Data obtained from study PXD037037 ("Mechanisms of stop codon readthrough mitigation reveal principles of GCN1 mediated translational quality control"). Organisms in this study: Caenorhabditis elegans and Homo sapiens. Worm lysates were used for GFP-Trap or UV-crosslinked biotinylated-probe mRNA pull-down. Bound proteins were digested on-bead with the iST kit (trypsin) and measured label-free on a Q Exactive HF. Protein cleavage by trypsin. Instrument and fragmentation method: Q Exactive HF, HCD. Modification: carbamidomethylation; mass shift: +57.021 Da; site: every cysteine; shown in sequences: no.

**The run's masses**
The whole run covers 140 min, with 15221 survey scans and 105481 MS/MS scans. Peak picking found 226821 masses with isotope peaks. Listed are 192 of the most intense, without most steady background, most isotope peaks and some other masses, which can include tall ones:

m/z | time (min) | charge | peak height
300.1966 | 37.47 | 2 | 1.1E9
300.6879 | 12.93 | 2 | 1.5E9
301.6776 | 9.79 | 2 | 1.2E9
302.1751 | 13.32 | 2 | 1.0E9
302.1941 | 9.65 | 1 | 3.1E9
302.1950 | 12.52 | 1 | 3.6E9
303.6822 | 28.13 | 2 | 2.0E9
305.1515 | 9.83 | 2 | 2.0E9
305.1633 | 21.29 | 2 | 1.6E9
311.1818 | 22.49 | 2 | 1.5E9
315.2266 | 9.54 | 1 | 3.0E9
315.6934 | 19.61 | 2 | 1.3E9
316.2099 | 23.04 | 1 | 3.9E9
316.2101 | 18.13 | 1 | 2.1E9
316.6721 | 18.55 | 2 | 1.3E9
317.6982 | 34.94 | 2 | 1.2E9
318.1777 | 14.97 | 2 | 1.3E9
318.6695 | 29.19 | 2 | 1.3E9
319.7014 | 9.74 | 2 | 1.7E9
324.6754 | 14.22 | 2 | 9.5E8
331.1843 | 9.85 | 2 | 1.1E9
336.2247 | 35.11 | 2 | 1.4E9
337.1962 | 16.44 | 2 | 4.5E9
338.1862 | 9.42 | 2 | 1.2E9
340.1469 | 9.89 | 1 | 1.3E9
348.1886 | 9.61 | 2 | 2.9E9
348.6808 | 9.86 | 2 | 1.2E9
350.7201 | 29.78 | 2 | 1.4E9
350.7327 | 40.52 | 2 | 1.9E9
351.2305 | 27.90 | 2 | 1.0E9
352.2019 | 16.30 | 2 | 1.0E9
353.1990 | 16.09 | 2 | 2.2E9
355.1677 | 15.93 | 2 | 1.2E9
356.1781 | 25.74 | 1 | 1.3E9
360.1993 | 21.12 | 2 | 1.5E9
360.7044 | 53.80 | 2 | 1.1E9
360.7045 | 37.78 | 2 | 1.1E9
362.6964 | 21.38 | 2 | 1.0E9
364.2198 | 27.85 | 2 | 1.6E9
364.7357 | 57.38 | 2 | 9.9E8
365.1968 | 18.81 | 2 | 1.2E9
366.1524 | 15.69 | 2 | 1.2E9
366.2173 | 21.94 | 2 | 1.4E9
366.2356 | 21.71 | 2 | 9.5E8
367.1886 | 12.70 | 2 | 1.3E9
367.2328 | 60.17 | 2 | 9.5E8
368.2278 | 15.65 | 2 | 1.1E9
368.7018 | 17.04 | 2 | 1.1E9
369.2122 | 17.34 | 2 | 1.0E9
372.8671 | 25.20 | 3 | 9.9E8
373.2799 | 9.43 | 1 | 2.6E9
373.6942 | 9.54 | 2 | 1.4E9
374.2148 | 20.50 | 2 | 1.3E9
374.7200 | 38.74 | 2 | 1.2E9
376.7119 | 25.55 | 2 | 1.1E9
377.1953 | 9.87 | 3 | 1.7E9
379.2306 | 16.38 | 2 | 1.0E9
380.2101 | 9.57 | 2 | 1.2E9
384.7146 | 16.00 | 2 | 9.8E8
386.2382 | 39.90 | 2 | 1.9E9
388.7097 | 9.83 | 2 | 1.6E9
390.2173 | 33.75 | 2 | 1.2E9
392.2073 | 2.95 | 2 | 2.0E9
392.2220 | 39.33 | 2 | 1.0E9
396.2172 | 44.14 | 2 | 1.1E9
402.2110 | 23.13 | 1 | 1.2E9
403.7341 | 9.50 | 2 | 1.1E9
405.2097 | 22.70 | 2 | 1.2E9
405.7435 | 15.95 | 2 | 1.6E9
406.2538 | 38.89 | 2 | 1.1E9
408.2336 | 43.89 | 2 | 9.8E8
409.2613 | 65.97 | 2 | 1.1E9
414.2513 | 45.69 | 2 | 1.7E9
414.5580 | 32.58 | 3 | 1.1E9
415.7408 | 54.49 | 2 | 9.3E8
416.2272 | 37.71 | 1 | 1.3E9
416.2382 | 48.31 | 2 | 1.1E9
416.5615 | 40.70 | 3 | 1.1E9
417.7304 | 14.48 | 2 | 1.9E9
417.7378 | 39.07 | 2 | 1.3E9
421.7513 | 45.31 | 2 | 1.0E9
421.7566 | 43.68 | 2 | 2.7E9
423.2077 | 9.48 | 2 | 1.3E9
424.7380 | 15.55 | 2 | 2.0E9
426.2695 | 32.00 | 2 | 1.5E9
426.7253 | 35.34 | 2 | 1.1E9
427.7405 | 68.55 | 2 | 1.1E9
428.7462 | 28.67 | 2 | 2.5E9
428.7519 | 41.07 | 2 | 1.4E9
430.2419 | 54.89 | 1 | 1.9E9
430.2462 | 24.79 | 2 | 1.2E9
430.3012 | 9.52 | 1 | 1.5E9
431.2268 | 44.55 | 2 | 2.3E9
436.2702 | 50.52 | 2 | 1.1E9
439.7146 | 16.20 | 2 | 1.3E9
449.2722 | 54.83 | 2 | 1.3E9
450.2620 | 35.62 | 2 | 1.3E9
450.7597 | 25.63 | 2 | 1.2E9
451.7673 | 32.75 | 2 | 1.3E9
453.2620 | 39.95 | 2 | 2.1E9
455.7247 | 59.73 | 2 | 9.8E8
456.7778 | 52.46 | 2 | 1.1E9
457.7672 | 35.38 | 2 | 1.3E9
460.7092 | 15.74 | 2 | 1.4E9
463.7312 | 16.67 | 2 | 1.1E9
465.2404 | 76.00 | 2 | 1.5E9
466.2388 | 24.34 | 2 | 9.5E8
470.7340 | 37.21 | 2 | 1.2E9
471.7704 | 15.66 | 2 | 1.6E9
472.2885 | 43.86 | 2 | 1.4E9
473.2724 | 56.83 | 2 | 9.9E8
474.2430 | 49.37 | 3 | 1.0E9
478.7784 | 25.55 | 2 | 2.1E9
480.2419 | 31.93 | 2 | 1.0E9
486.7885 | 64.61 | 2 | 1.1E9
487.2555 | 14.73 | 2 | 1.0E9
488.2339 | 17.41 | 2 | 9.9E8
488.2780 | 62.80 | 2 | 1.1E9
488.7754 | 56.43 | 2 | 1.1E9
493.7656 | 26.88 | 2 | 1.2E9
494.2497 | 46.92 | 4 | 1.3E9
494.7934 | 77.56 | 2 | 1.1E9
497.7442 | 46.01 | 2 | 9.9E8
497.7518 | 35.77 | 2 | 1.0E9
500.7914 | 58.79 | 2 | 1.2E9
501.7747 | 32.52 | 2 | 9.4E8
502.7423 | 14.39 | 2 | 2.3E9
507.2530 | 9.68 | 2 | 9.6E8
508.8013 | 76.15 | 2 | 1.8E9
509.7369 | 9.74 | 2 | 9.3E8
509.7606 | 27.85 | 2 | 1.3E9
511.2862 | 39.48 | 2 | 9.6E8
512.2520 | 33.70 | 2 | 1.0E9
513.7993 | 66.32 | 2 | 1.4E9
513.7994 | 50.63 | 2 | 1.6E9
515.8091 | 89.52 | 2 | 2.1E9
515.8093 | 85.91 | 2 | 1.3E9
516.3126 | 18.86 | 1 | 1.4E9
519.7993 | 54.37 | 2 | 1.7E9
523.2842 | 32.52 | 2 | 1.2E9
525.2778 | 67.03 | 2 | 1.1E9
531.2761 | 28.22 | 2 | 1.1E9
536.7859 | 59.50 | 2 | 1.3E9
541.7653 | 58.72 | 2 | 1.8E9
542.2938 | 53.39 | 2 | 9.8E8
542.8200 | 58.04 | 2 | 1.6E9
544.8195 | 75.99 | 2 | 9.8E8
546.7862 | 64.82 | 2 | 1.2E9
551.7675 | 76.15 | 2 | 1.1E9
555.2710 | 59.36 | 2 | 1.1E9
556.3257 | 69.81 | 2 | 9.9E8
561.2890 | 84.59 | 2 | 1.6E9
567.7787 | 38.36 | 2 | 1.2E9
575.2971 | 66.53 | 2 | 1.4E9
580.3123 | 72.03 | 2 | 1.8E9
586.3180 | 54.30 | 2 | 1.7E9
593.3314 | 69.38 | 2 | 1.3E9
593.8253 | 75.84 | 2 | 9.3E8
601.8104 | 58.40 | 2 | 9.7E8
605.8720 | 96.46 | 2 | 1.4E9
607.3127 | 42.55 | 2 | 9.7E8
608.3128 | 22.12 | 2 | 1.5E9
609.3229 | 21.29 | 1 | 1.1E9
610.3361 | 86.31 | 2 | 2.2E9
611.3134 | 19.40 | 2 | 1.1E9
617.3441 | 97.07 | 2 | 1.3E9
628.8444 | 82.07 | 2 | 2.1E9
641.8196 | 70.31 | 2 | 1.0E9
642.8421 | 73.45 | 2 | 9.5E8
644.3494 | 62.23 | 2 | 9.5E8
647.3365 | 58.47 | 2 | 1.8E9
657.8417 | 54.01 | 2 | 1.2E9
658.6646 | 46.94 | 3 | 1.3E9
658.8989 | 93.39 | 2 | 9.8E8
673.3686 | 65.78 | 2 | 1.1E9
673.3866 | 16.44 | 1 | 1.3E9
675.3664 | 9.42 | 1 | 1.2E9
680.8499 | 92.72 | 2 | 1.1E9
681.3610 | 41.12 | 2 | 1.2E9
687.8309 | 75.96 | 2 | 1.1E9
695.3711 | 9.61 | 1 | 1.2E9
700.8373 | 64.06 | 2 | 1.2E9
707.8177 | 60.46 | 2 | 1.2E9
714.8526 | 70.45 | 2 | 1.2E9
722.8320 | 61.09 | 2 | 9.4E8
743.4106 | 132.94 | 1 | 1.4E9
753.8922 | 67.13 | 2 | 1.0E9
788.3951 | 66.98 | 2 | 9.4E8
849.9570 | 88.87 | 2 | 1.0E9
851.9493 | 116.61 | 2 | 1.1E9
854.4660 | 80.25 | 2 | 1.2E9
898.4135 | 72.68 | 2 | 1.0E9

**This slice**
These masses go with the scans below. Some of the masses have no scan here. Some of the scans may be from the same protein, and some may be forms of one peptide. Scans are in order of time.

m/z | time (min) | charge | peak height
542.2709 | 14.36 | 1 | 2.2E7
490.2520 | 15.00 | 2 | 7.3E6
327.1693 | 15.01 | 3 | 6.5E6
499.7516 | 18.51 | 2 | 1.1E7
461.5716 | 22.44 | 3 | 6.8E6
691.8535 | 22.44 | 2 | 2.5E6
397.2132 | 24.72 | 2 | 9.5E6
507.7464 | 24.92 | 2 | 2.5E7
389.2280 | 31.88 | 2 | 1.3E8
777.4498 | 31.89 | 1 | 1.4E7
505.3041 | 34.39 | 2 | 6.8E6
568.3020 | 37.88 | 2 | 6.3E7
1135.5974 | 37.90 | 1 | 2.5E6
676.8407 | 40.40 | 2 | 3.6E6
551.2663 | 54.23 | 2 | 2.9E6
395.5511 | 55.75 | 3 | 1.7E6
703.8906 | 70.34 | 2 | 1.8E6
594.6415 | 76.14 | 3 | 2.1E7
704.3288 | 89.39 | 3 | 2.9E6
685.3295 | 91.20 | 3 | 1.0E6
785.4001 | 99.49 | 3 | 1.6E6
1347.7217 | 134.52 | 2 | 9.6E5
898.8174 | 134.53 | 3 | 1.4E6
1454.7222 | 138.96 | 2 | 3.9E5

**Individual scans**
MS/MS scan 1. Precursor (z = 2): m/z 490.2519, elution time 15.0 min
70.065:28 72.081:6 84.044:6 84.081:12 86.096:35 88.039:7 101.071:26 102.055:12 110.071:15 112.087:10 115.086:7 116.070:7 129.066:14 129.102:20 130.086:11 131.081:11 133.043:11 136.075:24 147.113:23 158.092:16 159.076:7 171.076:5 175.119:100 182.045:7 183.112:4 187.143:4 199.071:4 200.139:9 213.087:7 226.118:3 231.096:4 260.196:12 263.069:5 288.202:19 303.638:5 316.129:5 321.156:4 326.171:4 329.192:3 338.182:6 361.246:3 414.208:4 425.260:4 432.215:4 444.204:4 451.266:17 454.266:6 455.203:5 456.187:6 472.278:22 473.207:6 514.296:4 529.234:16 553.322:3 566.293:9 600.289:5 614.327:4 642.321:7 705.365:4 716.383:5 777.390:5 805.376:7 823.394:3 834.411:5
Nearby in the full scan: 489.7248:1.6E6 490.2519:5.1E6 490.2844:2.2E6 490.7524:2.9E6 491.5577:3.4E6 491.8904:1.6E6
Best hit: GAERDLYR
Match confidence: high
Other contenders: nothing close
Explained peaks:
m/z 84.04: imm E-H2O
m/z 86.10: imm L/I
m/z 88.04: imm D
m/z 101.07: a2
m/z 102.06: imm E
m/z 112.09: imm R-NH3
m/z 129.07: b2
m/z 136.08: imm Y
m/z 158.09: y1-NH3
m/z 175.12: y1
m/z 321.16: y2-NH3
m/z 338.18: y2
m/z 414.21: b4
m/z 451.27: y3
m/z 529.23: b5
m/z 566.29: y4
m/z 614.33: a6
m/z 642.32: b6
m/z 705.37: y5-NH3
m/z 777.39: a7
m/z 805.38: b7
m/z 834.41: y6-NH3

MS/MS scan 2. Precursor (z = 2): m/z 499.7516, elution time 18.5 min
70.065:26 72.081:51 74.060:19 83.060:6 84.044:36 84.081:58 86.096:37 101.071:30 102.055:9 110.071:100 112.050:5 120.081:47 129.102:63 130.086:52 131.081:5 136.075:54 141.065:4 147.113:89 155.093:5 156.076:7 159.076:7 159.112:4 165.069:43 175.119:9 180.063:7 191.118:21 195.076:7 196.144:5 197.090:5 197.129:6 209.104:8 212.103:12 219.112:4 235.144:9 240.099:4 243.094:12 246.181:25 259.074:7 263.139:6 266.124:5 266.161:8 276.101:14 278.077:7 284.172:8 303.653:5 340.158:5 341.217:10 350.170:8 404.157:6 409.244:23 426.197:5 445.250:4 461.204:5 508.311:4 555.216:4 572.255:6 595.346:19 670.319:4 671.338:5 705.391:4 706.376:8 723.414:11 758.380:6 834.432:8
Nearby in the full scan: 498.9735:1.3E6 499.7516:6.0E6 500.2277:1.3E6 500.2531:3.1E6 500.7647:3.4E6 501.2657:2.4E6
Best hit: M(ox)QQSVYVK
Match confidence: high
Other contenders: nothing close
Explained peaks:
m/z 72.08: imm V
m/z 84.04: imm Q-NH3
m/z 84.08: imm K-NH3
m/z 101.07: imm Q
m/z 129.10: y1-H2O
m/z 130.09: y1-NH3
m/z 136.08: imm Y
m/z 147.11: y1
m/z 212.10: b2-CH4SO
m/z 246.18: y2
m/z 259.07: b2-NH3
m/z 276.10: b2
m/z 340.16: b3-CH4SO
m/z 350.17: internal-SVY
m/z 404.16: b3
m/z 409.24: y3
m/z 508.31: y4
m/z 572.26: b5-H2O
m/z 595.35: y5
m/z 705.39: y6-H2O
m/z 706.38: y6-NH3
m/z 834.43: y7-NH3

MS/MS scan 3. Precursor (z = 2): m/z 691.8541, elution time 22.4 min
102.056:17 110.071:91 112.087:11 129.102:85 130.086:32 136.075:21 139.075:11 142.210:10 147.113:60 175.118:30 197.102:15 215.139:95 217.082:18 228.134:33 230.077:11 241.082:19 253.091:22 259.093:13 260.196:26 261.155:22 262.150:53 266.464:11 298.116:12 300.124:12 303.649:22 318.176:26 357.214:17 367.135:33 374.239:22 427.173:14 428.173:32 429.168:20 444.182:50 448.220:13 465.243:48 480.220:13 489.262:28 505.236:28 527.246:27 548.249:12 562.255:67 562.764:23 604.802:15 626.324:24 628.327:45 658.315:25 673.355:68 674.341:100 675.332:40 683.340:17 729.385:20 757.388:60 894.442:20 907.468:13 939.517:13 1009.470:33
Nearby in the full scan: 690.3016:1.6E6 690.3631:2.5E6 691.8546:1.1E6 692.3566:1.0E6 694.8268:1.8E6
Best hit: GRDDITVHDNIK
Match confidence: high
Other contenders: nothing close
Explained peaks:
m/z 110.07: imm H
m/z 112.09: imm R-NH3
m/z 129.10: y1-H2O
m/z 130.09: y1-NH3
m/z 147.11: y1
m/z 197.10: b2-NH3
m/z 260.20: y2
m/z 357.21: y3-NH3
m/z 367.14: internal-HDN
m/z 374.24: y3
m/z 444.18: b4
m/z 480.22: internal-HDNI
m/z 489.26: y4
m/z 505.24: b9²⁺
m/z 562.26: b10²⁺
m/z 626.32: y5
m/z 658.32: b6
m/z 683.34: precursor-NH3²⁺
m/z 729.39: a7
m/z 757.39: b7
m/z 894.44: b8
m/z 939.52: y8
m/z 1009.47: b9

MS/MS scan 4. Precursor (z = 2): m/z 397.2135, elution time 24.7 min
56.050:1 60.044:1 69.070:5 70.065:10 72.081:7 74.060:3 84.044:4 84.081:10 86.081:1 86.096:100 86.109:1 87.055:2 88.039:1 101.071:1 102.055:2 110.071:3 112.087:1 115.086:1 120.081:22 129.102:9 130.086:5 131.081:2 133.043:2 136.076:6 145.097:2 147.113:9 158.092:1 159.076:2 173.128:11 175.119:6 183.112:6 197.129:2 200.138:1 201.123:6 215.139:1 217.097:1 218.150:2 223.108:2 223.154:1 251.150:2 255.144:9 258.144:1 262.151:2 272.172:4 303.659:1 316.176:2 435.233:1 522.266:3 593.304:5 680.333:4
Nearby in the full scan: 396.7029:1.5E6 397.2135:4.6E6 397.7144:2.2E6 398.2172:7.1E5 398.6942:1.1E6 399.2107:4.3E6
Best hit: ISASYPR
Match confidence: high
Other contenders: nothing close
Explained peaks:
m/z 60.04: imm S
m/z 70.07: imm P
m/z 86.10: imm L/I
m/z 112.09: imm R-NH3
m/z 131.08: internal-SA-CO
m/z 136.08: imm Y
m/z 158.09: y1-NH3
m/z 159.08: internal-SA
m/z 173.13: a2
m/z 175.12: y1
m/z 183.11: b2-H2O
m/z 201.12: b2
m/z 255.14: y2-NH3
m/z 272.17: y2
m/z 435.23: y3
m/z 593.30: y5
m/z 680.33: y6

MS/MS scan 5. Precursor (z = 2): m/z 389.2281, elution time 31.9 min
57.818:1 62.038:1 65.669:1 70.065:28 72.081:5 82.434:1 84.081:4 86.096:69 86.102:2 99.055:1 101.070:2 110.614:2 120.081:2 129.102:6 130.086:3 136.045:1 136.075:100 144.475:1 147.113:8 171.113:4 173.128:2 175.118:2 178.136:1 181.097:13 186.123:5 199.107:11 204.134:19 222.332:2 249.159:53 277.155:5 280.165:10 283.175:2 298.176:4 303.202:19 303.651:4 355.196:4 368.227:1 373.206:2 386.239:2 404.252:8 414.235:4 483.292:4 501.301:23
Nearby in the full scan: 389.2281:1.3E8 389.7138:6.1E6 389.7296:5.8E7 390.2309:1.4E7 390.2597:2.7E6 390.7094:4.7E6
Best hit: LYPTVGK
Match confidence: high
Other contenders: nothing close
Explained peaks:
m/z 70.07: imm P
m/z 72.08: imm V
m/z 84.08: imm K-NH3
m/z 86.10: imm L/I
m/z 129.10: y1-H2O
m/z 130.09: y1-NH3
m/z 136.08: imm Y
m/z 147.11: y1
m/z 171.11: internal-PT-CO
m/z 181.10: internal-PT-H2O
m/z 186.12: y2-H2O
m/z 199.11: internal-PT
m/z 204.13: y2
m/z 249.16: a2
m/z 277.16: b2
m/z 280.17: internal-PTV-H2O
m/z 298.18: internal-PTV
m/z 303.20: y3
m/z 355.20: internal-PTVG
m/z 386.24: y4-H2O
m/z 404.25: y4
m/z 483.29: y5-H2O
m/z 501.30: y5

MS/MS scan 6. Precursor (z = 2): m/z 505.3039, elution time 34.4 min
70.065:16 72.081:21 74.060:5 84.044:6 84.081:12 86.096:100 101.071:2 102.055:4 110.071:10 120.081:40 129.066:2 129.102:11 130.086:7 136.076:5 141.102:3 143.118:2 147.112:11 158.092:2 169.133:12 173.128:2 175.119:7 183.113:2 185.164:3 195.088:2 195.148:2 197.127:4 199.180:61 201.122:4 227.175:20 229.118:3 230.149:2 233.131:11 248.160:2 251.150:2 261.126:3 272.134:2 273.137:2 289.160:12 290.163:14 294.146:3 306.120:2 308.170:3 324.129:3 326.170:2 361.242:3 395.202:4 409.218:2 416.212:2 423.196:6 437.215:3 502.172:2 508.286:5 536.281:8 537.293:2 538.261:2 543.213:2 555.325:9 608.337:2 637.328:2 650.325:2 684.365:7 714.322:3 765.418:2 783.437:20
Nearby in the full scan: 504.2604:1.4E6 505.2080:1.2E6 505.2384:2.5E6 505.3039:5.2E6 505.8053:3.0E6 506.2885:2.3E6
Best hit: LIVEGHLTK
Match confidence: high
Other contenders: nothing close
Explained peaks:
m/z 72.08: imm V
m/z 74.06: imm T
m/z 84.04: imm E-H2O
m/z 84.08: imm K-NH3
m/z 86.10: imm L/I
m/z 102.06: imm E
m/z 110.07: imm H
m/z 129.10: y1-H2O
m/z 130.09: y1-NH3
m/z 147.11: y1
m/z 195.09: internal-GH
m/z 199.18: a2
m/z 201.12: internal-VE-CO
m/z 227.18: b2
m/z 229.12: internal-VE
m/z 230.15: y2-H2O
m/z 248.16: y2
m/z 251.15: internal-HL
m/z 306.12: internal-EGH-H2O
m/z 308.17: internal-GHL
m/z 324.13: internal-EGH
m/z 361.24: y3
m/z 409.22: internal-GHLT
m/z 423.20: internal-VEGH
m/z 437.22: internal-EGHL
m/z 555.33: y5
m/z 684.37: y6
m/z 765.42: y7-H2O
m/z 783.44: y7

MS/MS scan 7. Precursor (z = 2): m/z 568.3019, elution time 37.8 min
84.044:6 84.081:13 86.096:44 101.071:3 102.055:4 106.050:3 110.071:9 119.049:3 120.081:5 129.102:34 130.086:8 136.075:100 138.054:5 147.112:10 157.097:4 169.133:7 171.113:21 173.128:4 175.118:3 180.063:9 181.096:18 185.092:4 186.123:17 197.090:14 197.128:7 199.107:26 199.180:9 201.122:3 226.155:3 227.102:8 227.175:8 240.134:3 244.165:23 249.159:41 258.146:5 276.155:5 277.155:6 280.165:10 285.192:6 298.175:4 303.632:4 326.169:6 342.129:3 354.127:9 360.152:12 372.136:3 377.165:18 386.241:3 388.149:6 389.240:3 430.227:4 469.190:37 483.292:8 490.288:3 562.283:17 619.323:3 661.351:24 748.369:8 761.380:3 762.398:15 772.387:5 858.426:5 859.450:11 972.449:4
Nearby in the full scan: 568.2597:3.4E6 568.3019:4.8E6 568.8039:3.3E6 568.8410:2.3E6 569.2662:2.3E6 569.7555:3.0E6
Relative to scan 5, this peptide measures about 358.15 Da heavier. Recurring here: scan 5's b2. Moved by the same mass: that scan's y2 to 562.28 (y6 here), y3 to 661.35 (y7 here), y4 to 762.40 (y8 here), y5 to 859.45 (y9 here).
Best hit: LYPTVGKPSSS
Match confidence: high
Other contenders: nothing close
Explained peaks:
m/z 84.08: imm K-NH3
m/z 86.10: imm L/I
m/z 106.05: y1
m/z 136.08: imm Y
m/z 240.13: internal-TVG-H2O
m/z 249.16: a2
m/z 258.15: internal-TVG
m/z 277.16: b2
m/z 280.17: internal-PTV-H2O
m/z 285.19: internal-VGK
m/z 298.18: internal-PTV
m/z 377.17: y4
m/z 386.24: internal-TVGK
m/z 430.23: y9²⁺
m/z 483.29: internal-PTVGK
m/z 562.28: y6
m/z 661.35: y7
m/z 762.40: y8
m/z 859.45: y9

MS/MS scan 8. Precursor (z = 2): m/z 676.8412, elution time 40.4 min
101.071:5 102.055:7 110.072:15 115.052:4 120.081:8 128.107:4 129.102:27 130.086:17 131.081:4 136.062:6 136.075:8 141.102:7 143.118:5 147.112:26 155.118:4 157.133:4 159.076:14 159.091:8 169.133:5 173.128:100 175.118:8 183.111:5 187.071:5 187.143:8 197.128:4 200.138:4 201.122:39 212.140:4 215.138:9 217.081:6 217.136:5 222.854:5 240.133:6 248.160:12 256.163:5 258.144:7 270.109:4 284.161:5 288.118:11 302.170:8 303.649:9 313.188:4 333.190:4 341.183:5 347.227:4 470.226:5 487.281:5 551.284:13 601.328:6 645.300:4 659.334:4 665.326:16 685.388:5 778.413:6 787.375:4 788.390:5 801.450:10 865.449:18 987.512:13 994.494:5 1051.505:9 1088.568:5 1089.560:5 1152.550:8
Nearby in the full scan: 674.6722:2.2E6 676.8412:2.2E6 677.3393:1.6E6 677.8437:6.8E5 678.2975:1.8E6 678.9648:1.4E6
Best hit: SLTGESLNGM(ox)VTK
Match confidence: high
Other contenders: nothing close
Explained peaks:
m/z 102.06: imm E
m/z 129.10: y1-H2O
m/z 130.09: y1-NH3
m/z 131.08: internal-TG-CO
m/z 147.11: y1
m/z 159.08: internal-TG
m/z 173.13: a2
m/z 183.11: b2-H2O
m/z 187.07: internal-GE
m/z 187.14: internal-LT-CO
m/z 197.13: internal-LT-H2O
m/z 201.12: b2
m/z 215.14: internal-LT
m/z 217.08: internal-ES
m/z 248.16: y2
m/z 270.11: internal-TGE-H2O
m/z 284.16: b3-H2O
m/z 288.12: internal-TGE
m/z 302.17: b3
m/z 341.18: b4-H2O
m/z 347.23: y3
m/z 470.23: b5-H2O
m/z 551.28: y5
m/z 601.33: y6-CH4SO
m/z 665.33: y6
m/z 778.41: y7
m/z 865.45: y8
m/z 987.51: y10-CH4SO
m/z 1051.51: y10
m/z 1152.55: y11

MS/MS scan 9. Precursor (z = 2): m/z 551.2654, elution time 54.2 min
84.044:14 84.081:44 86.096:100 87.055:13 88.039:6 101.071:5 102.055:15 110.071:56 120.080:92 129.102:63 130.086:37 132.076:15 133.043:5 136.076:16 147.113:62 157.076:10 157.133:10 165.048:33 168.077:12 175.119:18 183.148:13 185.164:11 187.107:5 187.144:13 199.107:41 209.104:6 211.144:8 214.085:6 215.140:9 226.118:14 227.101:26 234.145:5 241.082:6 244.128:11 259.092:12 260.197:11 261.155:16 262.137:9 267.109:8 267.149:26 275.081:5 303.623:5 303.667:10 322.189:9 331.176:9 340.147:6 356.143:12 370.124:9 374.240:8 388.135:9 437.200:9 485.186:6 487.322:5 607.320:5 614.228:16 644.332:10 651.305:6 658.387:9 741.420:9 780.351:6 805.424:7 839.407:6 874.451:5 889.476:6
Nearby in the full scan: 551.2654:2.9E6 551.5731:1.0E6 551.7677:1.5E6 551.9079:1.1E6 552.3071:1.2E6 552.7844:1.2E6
Best hit: EPEEEIVEK
Match confidence: low
Other contenders: DGDYYLNIK with an M+1 precursor, very low
Another sequence also explains some of the peaks.
Explained peaks (best match):
m/z 84.04: imm E-H2O
m/z 84.08: imm K-NH3
m/z 86.10: imm L/I
m/z 102.06: a1
m/z 129.10: y1-H2O
m/z 130.09: y1-NH3
m/z 147.11: y1
m/z 199.11: a2
m/z 227.10: b2
m/z 356.14: b3
m/z 370.12: internal-EEE-H2O
m/z 388.14: internal-EEE
m/z 485.19: b4
m/z 614.23: b5

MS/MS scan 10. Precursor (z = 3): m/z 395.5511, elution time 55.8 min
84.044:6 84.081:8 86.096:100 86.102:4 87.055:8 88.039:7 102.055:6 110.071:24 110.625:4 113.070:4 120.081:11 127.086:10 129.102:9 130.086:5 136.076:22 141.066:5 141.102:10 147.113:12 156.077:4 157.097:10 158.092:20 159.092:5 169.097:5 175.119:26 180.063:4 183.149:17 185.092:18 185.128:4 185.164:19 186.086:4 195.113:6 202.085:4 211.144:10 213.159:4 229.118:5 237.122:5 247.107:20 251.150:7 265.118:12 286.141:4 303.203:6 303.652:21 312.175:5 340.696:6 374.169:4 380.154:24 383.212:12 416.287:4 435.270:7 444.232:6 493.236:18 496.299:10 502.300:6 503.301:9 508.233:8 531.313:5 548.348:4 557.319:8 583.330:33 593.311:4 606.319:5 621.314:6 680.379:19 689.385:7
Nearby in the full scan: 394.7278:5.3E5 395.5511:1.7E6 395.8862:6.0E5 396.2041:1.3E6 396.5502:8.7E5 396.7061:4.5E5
Best hit: EYVIPSLAHR
Match confidence: high
Other contenders: nothing close
Explained peaks:
m/z 84.04: imm E-H2O
m/z 86.10: imm L/I
m/z 102.06: a1
m/z 110.07: imm H
m/z 136.08: imm Y
m/z 157.10: internal-PS-CO
m/z 158.09: y1-NH3
m/z 175.12: y1
m/z 183.15: internal-IP-CO
m/z 185.09: internal-PS
m/z 185.13: internal-LA
m/z 185.16: internal-VI-CO
m/z 211.14: internal-IP
m/z 213.16: internal-VI
m/z 265.12: a2
m/z 312.18: y2
m/z 340.70: y6²⁺
m/z 374.17: b3-H2O
m/z 383.21: y3
m/z 496.30: y4
m/z 583.33: y5
m/z 680.38: y6

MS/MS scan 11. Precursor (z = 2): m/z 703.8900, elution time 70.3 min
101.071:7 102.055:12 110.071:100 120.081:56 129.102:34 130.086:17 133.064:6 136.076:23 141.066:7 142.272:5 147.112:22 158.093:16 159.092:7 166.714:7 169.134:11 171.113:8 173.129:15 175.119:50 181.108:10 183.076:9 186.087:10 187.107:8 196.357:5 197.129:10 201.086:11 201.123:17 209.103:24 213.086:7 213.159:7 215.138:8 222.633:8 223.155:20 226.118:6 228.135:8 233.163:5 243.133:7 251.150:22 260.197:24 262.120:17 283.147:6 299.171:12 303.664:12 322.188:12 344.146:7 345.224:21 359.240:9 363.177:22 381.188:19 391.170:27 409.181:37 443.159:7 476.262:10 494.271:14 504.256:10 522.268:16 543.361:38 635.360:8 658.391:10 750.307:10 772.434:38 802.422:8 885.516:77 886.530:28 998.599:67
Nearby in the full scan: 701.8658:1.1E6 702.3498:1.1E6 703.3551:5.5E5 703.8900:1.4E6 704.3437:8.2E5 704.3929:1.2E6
Best hit: EAAHLLNDALAIR
Match confidence: high
Other contenders: nothing close
Explained peaks:
m/z 102.06: a1
m/z 110.07: imm H
m/z 158.09: y1-NH3
m/z 175.12: y1
m/z 181.11: internal-AH-CO
m/z 183.08: b2-H2O
m/z 201.09: b2
m/z 209.10: internal-AH
m/z 223.16: internal-HL-CO
m/z 228.14: internal-LN
m/z 251.15: internal-HL
m/z 322.19: internal-AHL
m/z 359.24: y3
m/z 381.19: a4
m/z 391.17: b4-H2O
m/z 409.18: b4
m/z 494.27: a5
m/z 504.26: b5-H2O
m/z 522.27: b5
m/z 543.36: y5
m/z 658.39: y6
m/z 772.43: y7
m/z 885.52: y8
m/z 998.60: y9

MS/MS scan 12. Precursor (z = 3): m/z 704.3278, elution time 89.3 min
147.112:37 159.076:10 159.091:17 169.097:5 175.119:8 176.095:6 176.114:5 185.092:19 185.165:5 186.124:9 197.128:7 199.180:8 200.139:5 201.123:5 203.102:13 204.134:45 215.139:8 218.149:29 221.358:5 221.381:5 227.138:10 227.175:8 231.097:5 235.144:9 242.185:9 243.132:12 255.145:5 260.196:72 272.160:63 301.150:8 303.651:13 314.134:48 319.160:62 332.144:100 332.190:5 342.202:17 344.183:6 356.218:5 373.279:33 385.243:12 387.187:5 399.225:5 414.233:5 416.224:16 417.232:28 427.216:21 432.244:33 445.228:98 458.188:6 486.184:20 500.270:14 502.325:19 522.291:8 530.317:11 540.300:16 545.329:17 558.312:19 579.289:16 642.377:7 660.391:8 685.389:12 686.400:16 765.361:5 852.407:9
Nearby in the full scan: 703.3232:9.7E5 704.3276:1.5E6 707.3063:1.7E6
Best hit: VYSDLHAFYYSWYGSPR
Match confidence: fairly high
Other contenders: nothing close
Explained peaks:
m/z 159.09: imm W
m/z 175.12: y1
m/z 235.14: a2
m/z 255.15: y2-NH3
m/z 416.22: y4
m/z 579.29: y5
m/z 765.36: y6
m/z 852.41: y7

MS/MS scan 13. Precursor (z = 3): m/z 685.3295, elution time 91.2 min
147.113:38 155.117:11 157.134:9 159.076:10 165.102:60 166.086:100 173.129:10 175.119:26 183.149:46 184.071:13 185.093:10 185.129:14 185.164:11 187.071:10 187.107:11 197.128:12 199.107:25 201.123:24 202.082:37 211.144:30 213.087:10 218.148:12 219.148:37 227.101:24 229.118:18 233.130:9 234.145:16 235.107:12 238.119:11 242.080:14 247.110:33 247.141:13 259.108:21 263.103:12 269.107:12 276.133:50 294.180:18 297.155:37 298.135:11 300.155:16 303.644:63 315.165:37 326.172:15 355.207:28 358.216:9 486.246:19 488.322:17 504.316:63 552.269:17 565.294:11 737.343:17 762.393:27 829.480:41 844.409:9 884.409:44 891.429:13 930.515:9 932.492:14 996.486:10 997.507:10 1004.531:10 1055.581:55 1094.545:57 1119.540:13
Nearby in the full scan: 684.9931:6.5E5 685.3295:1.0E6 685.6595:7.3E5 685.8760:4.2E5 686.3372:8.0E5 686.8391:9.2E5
Best hit: VM(ox)IDAASTEDLEYLMHAK with an M+1 precursor
Match confidence: fairly high
Other contenders: nothing close
Explained peaks:
m/z 147.11: y1
m/z 201.12: y2-NH3
m/z 218.15: y2
m/z 247.11: b2
m/z 355.21: y3
m/z 486.25: y4
m/z 762.39: y6
m/z 891.43: y7
m/z 1119.54: y9

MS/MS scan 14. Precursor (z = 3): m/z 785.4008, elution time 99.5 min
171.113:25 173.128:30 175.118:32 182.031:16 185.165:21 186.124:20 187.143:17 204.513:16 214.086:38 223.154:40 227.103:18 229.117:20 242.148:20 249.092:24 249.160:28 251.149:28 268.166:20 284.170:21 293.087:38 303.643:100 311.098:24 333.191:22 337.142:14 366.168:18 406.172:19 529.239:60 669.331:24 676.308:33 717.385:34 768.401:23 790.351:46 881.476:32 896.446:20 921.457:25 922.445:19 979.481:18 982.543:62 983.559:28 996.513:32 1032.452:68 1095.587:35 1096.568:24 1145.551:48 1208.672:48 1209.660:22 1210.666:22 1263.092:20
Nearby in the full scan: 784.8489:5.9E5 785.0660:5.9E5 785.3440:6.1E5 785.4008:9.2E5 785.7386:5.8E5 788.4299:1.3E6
Best hit: not identified

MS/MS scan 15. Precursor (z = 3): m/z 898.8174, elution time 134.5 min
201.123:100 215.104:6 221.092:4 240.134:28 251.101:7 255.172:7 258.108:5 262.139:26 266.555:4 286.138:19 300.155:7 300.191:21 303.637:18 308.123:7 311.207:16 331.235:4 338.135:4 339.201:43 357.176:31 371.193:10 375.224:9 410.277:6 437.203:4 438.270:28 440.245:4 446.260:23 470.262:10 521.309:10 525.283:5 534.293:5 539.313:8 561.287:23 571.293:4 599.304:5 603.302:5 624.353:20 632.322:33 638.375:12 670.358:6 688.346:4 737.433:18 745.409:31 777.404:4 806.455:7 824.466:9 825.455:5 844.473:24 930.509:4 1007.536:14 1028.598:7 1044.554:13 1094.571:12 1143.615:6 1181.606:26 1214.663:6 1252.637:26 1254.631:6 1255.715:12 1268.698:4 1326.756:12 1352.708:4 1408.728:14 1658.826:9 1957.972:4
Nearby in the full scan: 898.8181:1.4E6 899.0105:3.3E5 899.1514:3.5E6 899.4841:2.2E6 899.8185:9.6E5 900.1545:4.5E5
Best hit: SLVPAAVVWLSYGVASSYVLADAIDK
Match confidence: high
Other contenders: nothing close
Explained peaks:
m/z 201.12: b2
m/z 221.09: internal-YG
m/z 240.13: internal-PAA
m/z 251.10: internal-SY
m/z 258.11: internal-ADA
m/z 262.14: y2
m/z 300.16: internal-LAD
m/z 300.19: b3
m/z 308.12: internal-SYG
m/z 338.14: internal-SSY
m/z 339.20: internal-VPAA
m/z 371.19: internal-LADA
m/z 375.22: y3
m/z 437.20: internal-SSYV
m/z 438.27: internal-PAAVV
m/z 446.26: y4
m/z 521.31: b6-H2O
m/z 539.31: b6
m/z 561.29: y5
m/z 624.35: internal-PAAVVW
m/z 632.32: y6
m/z 745.41: y7
m/z 777.40: y15-H2O²⁺
m/z 844.47: y8
m/z 1007.54: y9
m/z 1094.57: y10
m/z 1181.61: y11
m/z 1252.64: y12
m/z 1268.70: b12-H2O
m/z 1408.73: y14
m/z 1658.83: y16
m/z 1957.97: y18

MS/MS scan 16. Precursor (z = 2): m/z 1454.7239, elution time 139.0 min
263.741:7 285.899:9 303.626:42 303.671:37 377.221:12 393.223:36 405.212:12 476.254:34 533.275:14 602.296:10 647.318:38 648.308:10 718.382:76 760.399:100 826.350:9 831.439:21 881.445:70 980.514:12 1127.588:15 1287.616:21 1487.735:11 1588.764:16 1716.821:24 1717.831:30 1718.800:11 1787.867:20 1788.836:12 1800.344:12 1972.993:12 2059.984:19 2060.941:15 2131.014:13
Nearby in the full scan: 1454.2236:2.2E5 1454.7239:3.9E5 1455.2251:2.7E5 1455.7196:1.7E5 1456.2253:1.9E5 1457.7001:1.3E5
Best hit: KFFAGNLASGGAAGATSLCFVYPLDFAR
Match confidence: fairly high
Other contenders: nothing close
Explained peaks:
m/z 393.22: y3
m/z 533.28: b5-H2O
m/z 647.32: b6-H2O
m/z 648.31: b6-NH3
m/z 718.38: y6
m/z 760.40: b7-H2O
m/z 831.44: b8-H2O
m/z 881.45: y7
m/z 980.51: y8
m/z 1127.59: y9
m/z 1287.62: y10
m/z 1487.74: y12
m/z 1588.76: y13
m/z 1716.82: y15
m/z 1717.83: y15+i
m/z 1787.87: y16
m/z 2059.98: y20
m/z 2131.01: y21

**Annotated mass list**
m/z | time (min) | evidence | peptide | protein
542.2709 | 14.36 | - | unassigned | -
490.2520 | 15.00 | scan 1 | GAERDLYR | MTFP1
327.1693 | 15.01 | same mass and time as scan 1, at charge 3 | GAERDLYR | MTFP1
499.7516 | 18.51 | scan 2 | M(ox)QQSVYVK | KTN1
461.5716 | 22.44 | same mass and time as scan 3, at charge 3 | GRDDITVHDNIK | MANEAL
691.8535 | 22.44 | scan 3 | GRDDITVHDNIK | MANEAL
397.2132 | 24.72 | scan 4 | ISASYPR | MANEAL
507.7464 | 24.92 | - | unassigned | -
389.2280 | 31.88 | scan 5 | LYPTVGK | MTFP1
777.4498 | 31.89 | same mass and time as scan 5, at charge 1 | LYPTVGK | MTFP1
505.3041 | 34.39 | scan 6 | LIVEGHLTK | SLMAP
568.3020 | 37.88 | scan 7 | LYPTVGKPSSS | MTFP1
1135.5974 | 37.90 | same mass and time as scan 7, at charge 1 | LYPTVGKPSSS | MTFP1
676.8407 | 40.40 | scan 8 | SLTGESLNGM(ox)VTK | HELZ
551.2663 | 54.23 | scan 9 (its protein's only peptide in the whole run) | EPEEEIVEK (uncertain) | smk-1, if the peptide is right (rests on one peptide)
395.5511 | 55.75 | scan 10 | EYVIPSLAHR | FAM8A1
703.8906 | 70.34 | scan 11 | EAAHLLNDALAIR | KLC2
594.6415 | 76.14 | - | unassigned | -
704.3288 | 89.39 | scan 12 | VYSDLHAFYYSWYGSPR | MANEAL
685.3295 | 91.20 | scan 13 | VM(ox)IDAASTEDLEYLMHAK with an M+1 precursor | HELZ
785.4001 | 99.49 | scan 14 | unassigned | -
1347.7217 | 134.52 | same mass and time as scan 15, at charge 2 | SLVPAAVVWLSYGVASSYVLADAIDK | MTFP1
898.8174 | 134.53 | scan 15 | SLVPAAVVWLSYGVASSYVLADAIDK | MTFP1
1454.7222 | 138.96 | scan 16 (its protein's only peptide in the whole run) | KFFAGNLASGGAAGATSLCFVYPLDFAR | ant-1.4 (rests on one peptide)

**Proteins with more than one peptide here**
- Scans 1, 5, 7 and 15: 4 peptides of Mitochondrial fission process protein 1 (MTFP1, Q9UDX5, Homo sapiens). These scans cover residues 8-15, 34-59 and 156-166 of its 166 residues.
- Scans 3, 4 and 12: 3 peptides of Glycoprotein endo-alpha-1,2-mannosidase-like protein (MANEAL, Q5VSG8, Homo sapiens). These scans cover residues 101-117, 137-143 and 230-241 of its 457 residues.
- Scans 8 and 13: 2 peptides of Probable helicase with zinc finger domain (HELZ, P42694, Homo sapiens). These scans cover residues 118-130 and 379-396 of its 1942 residues.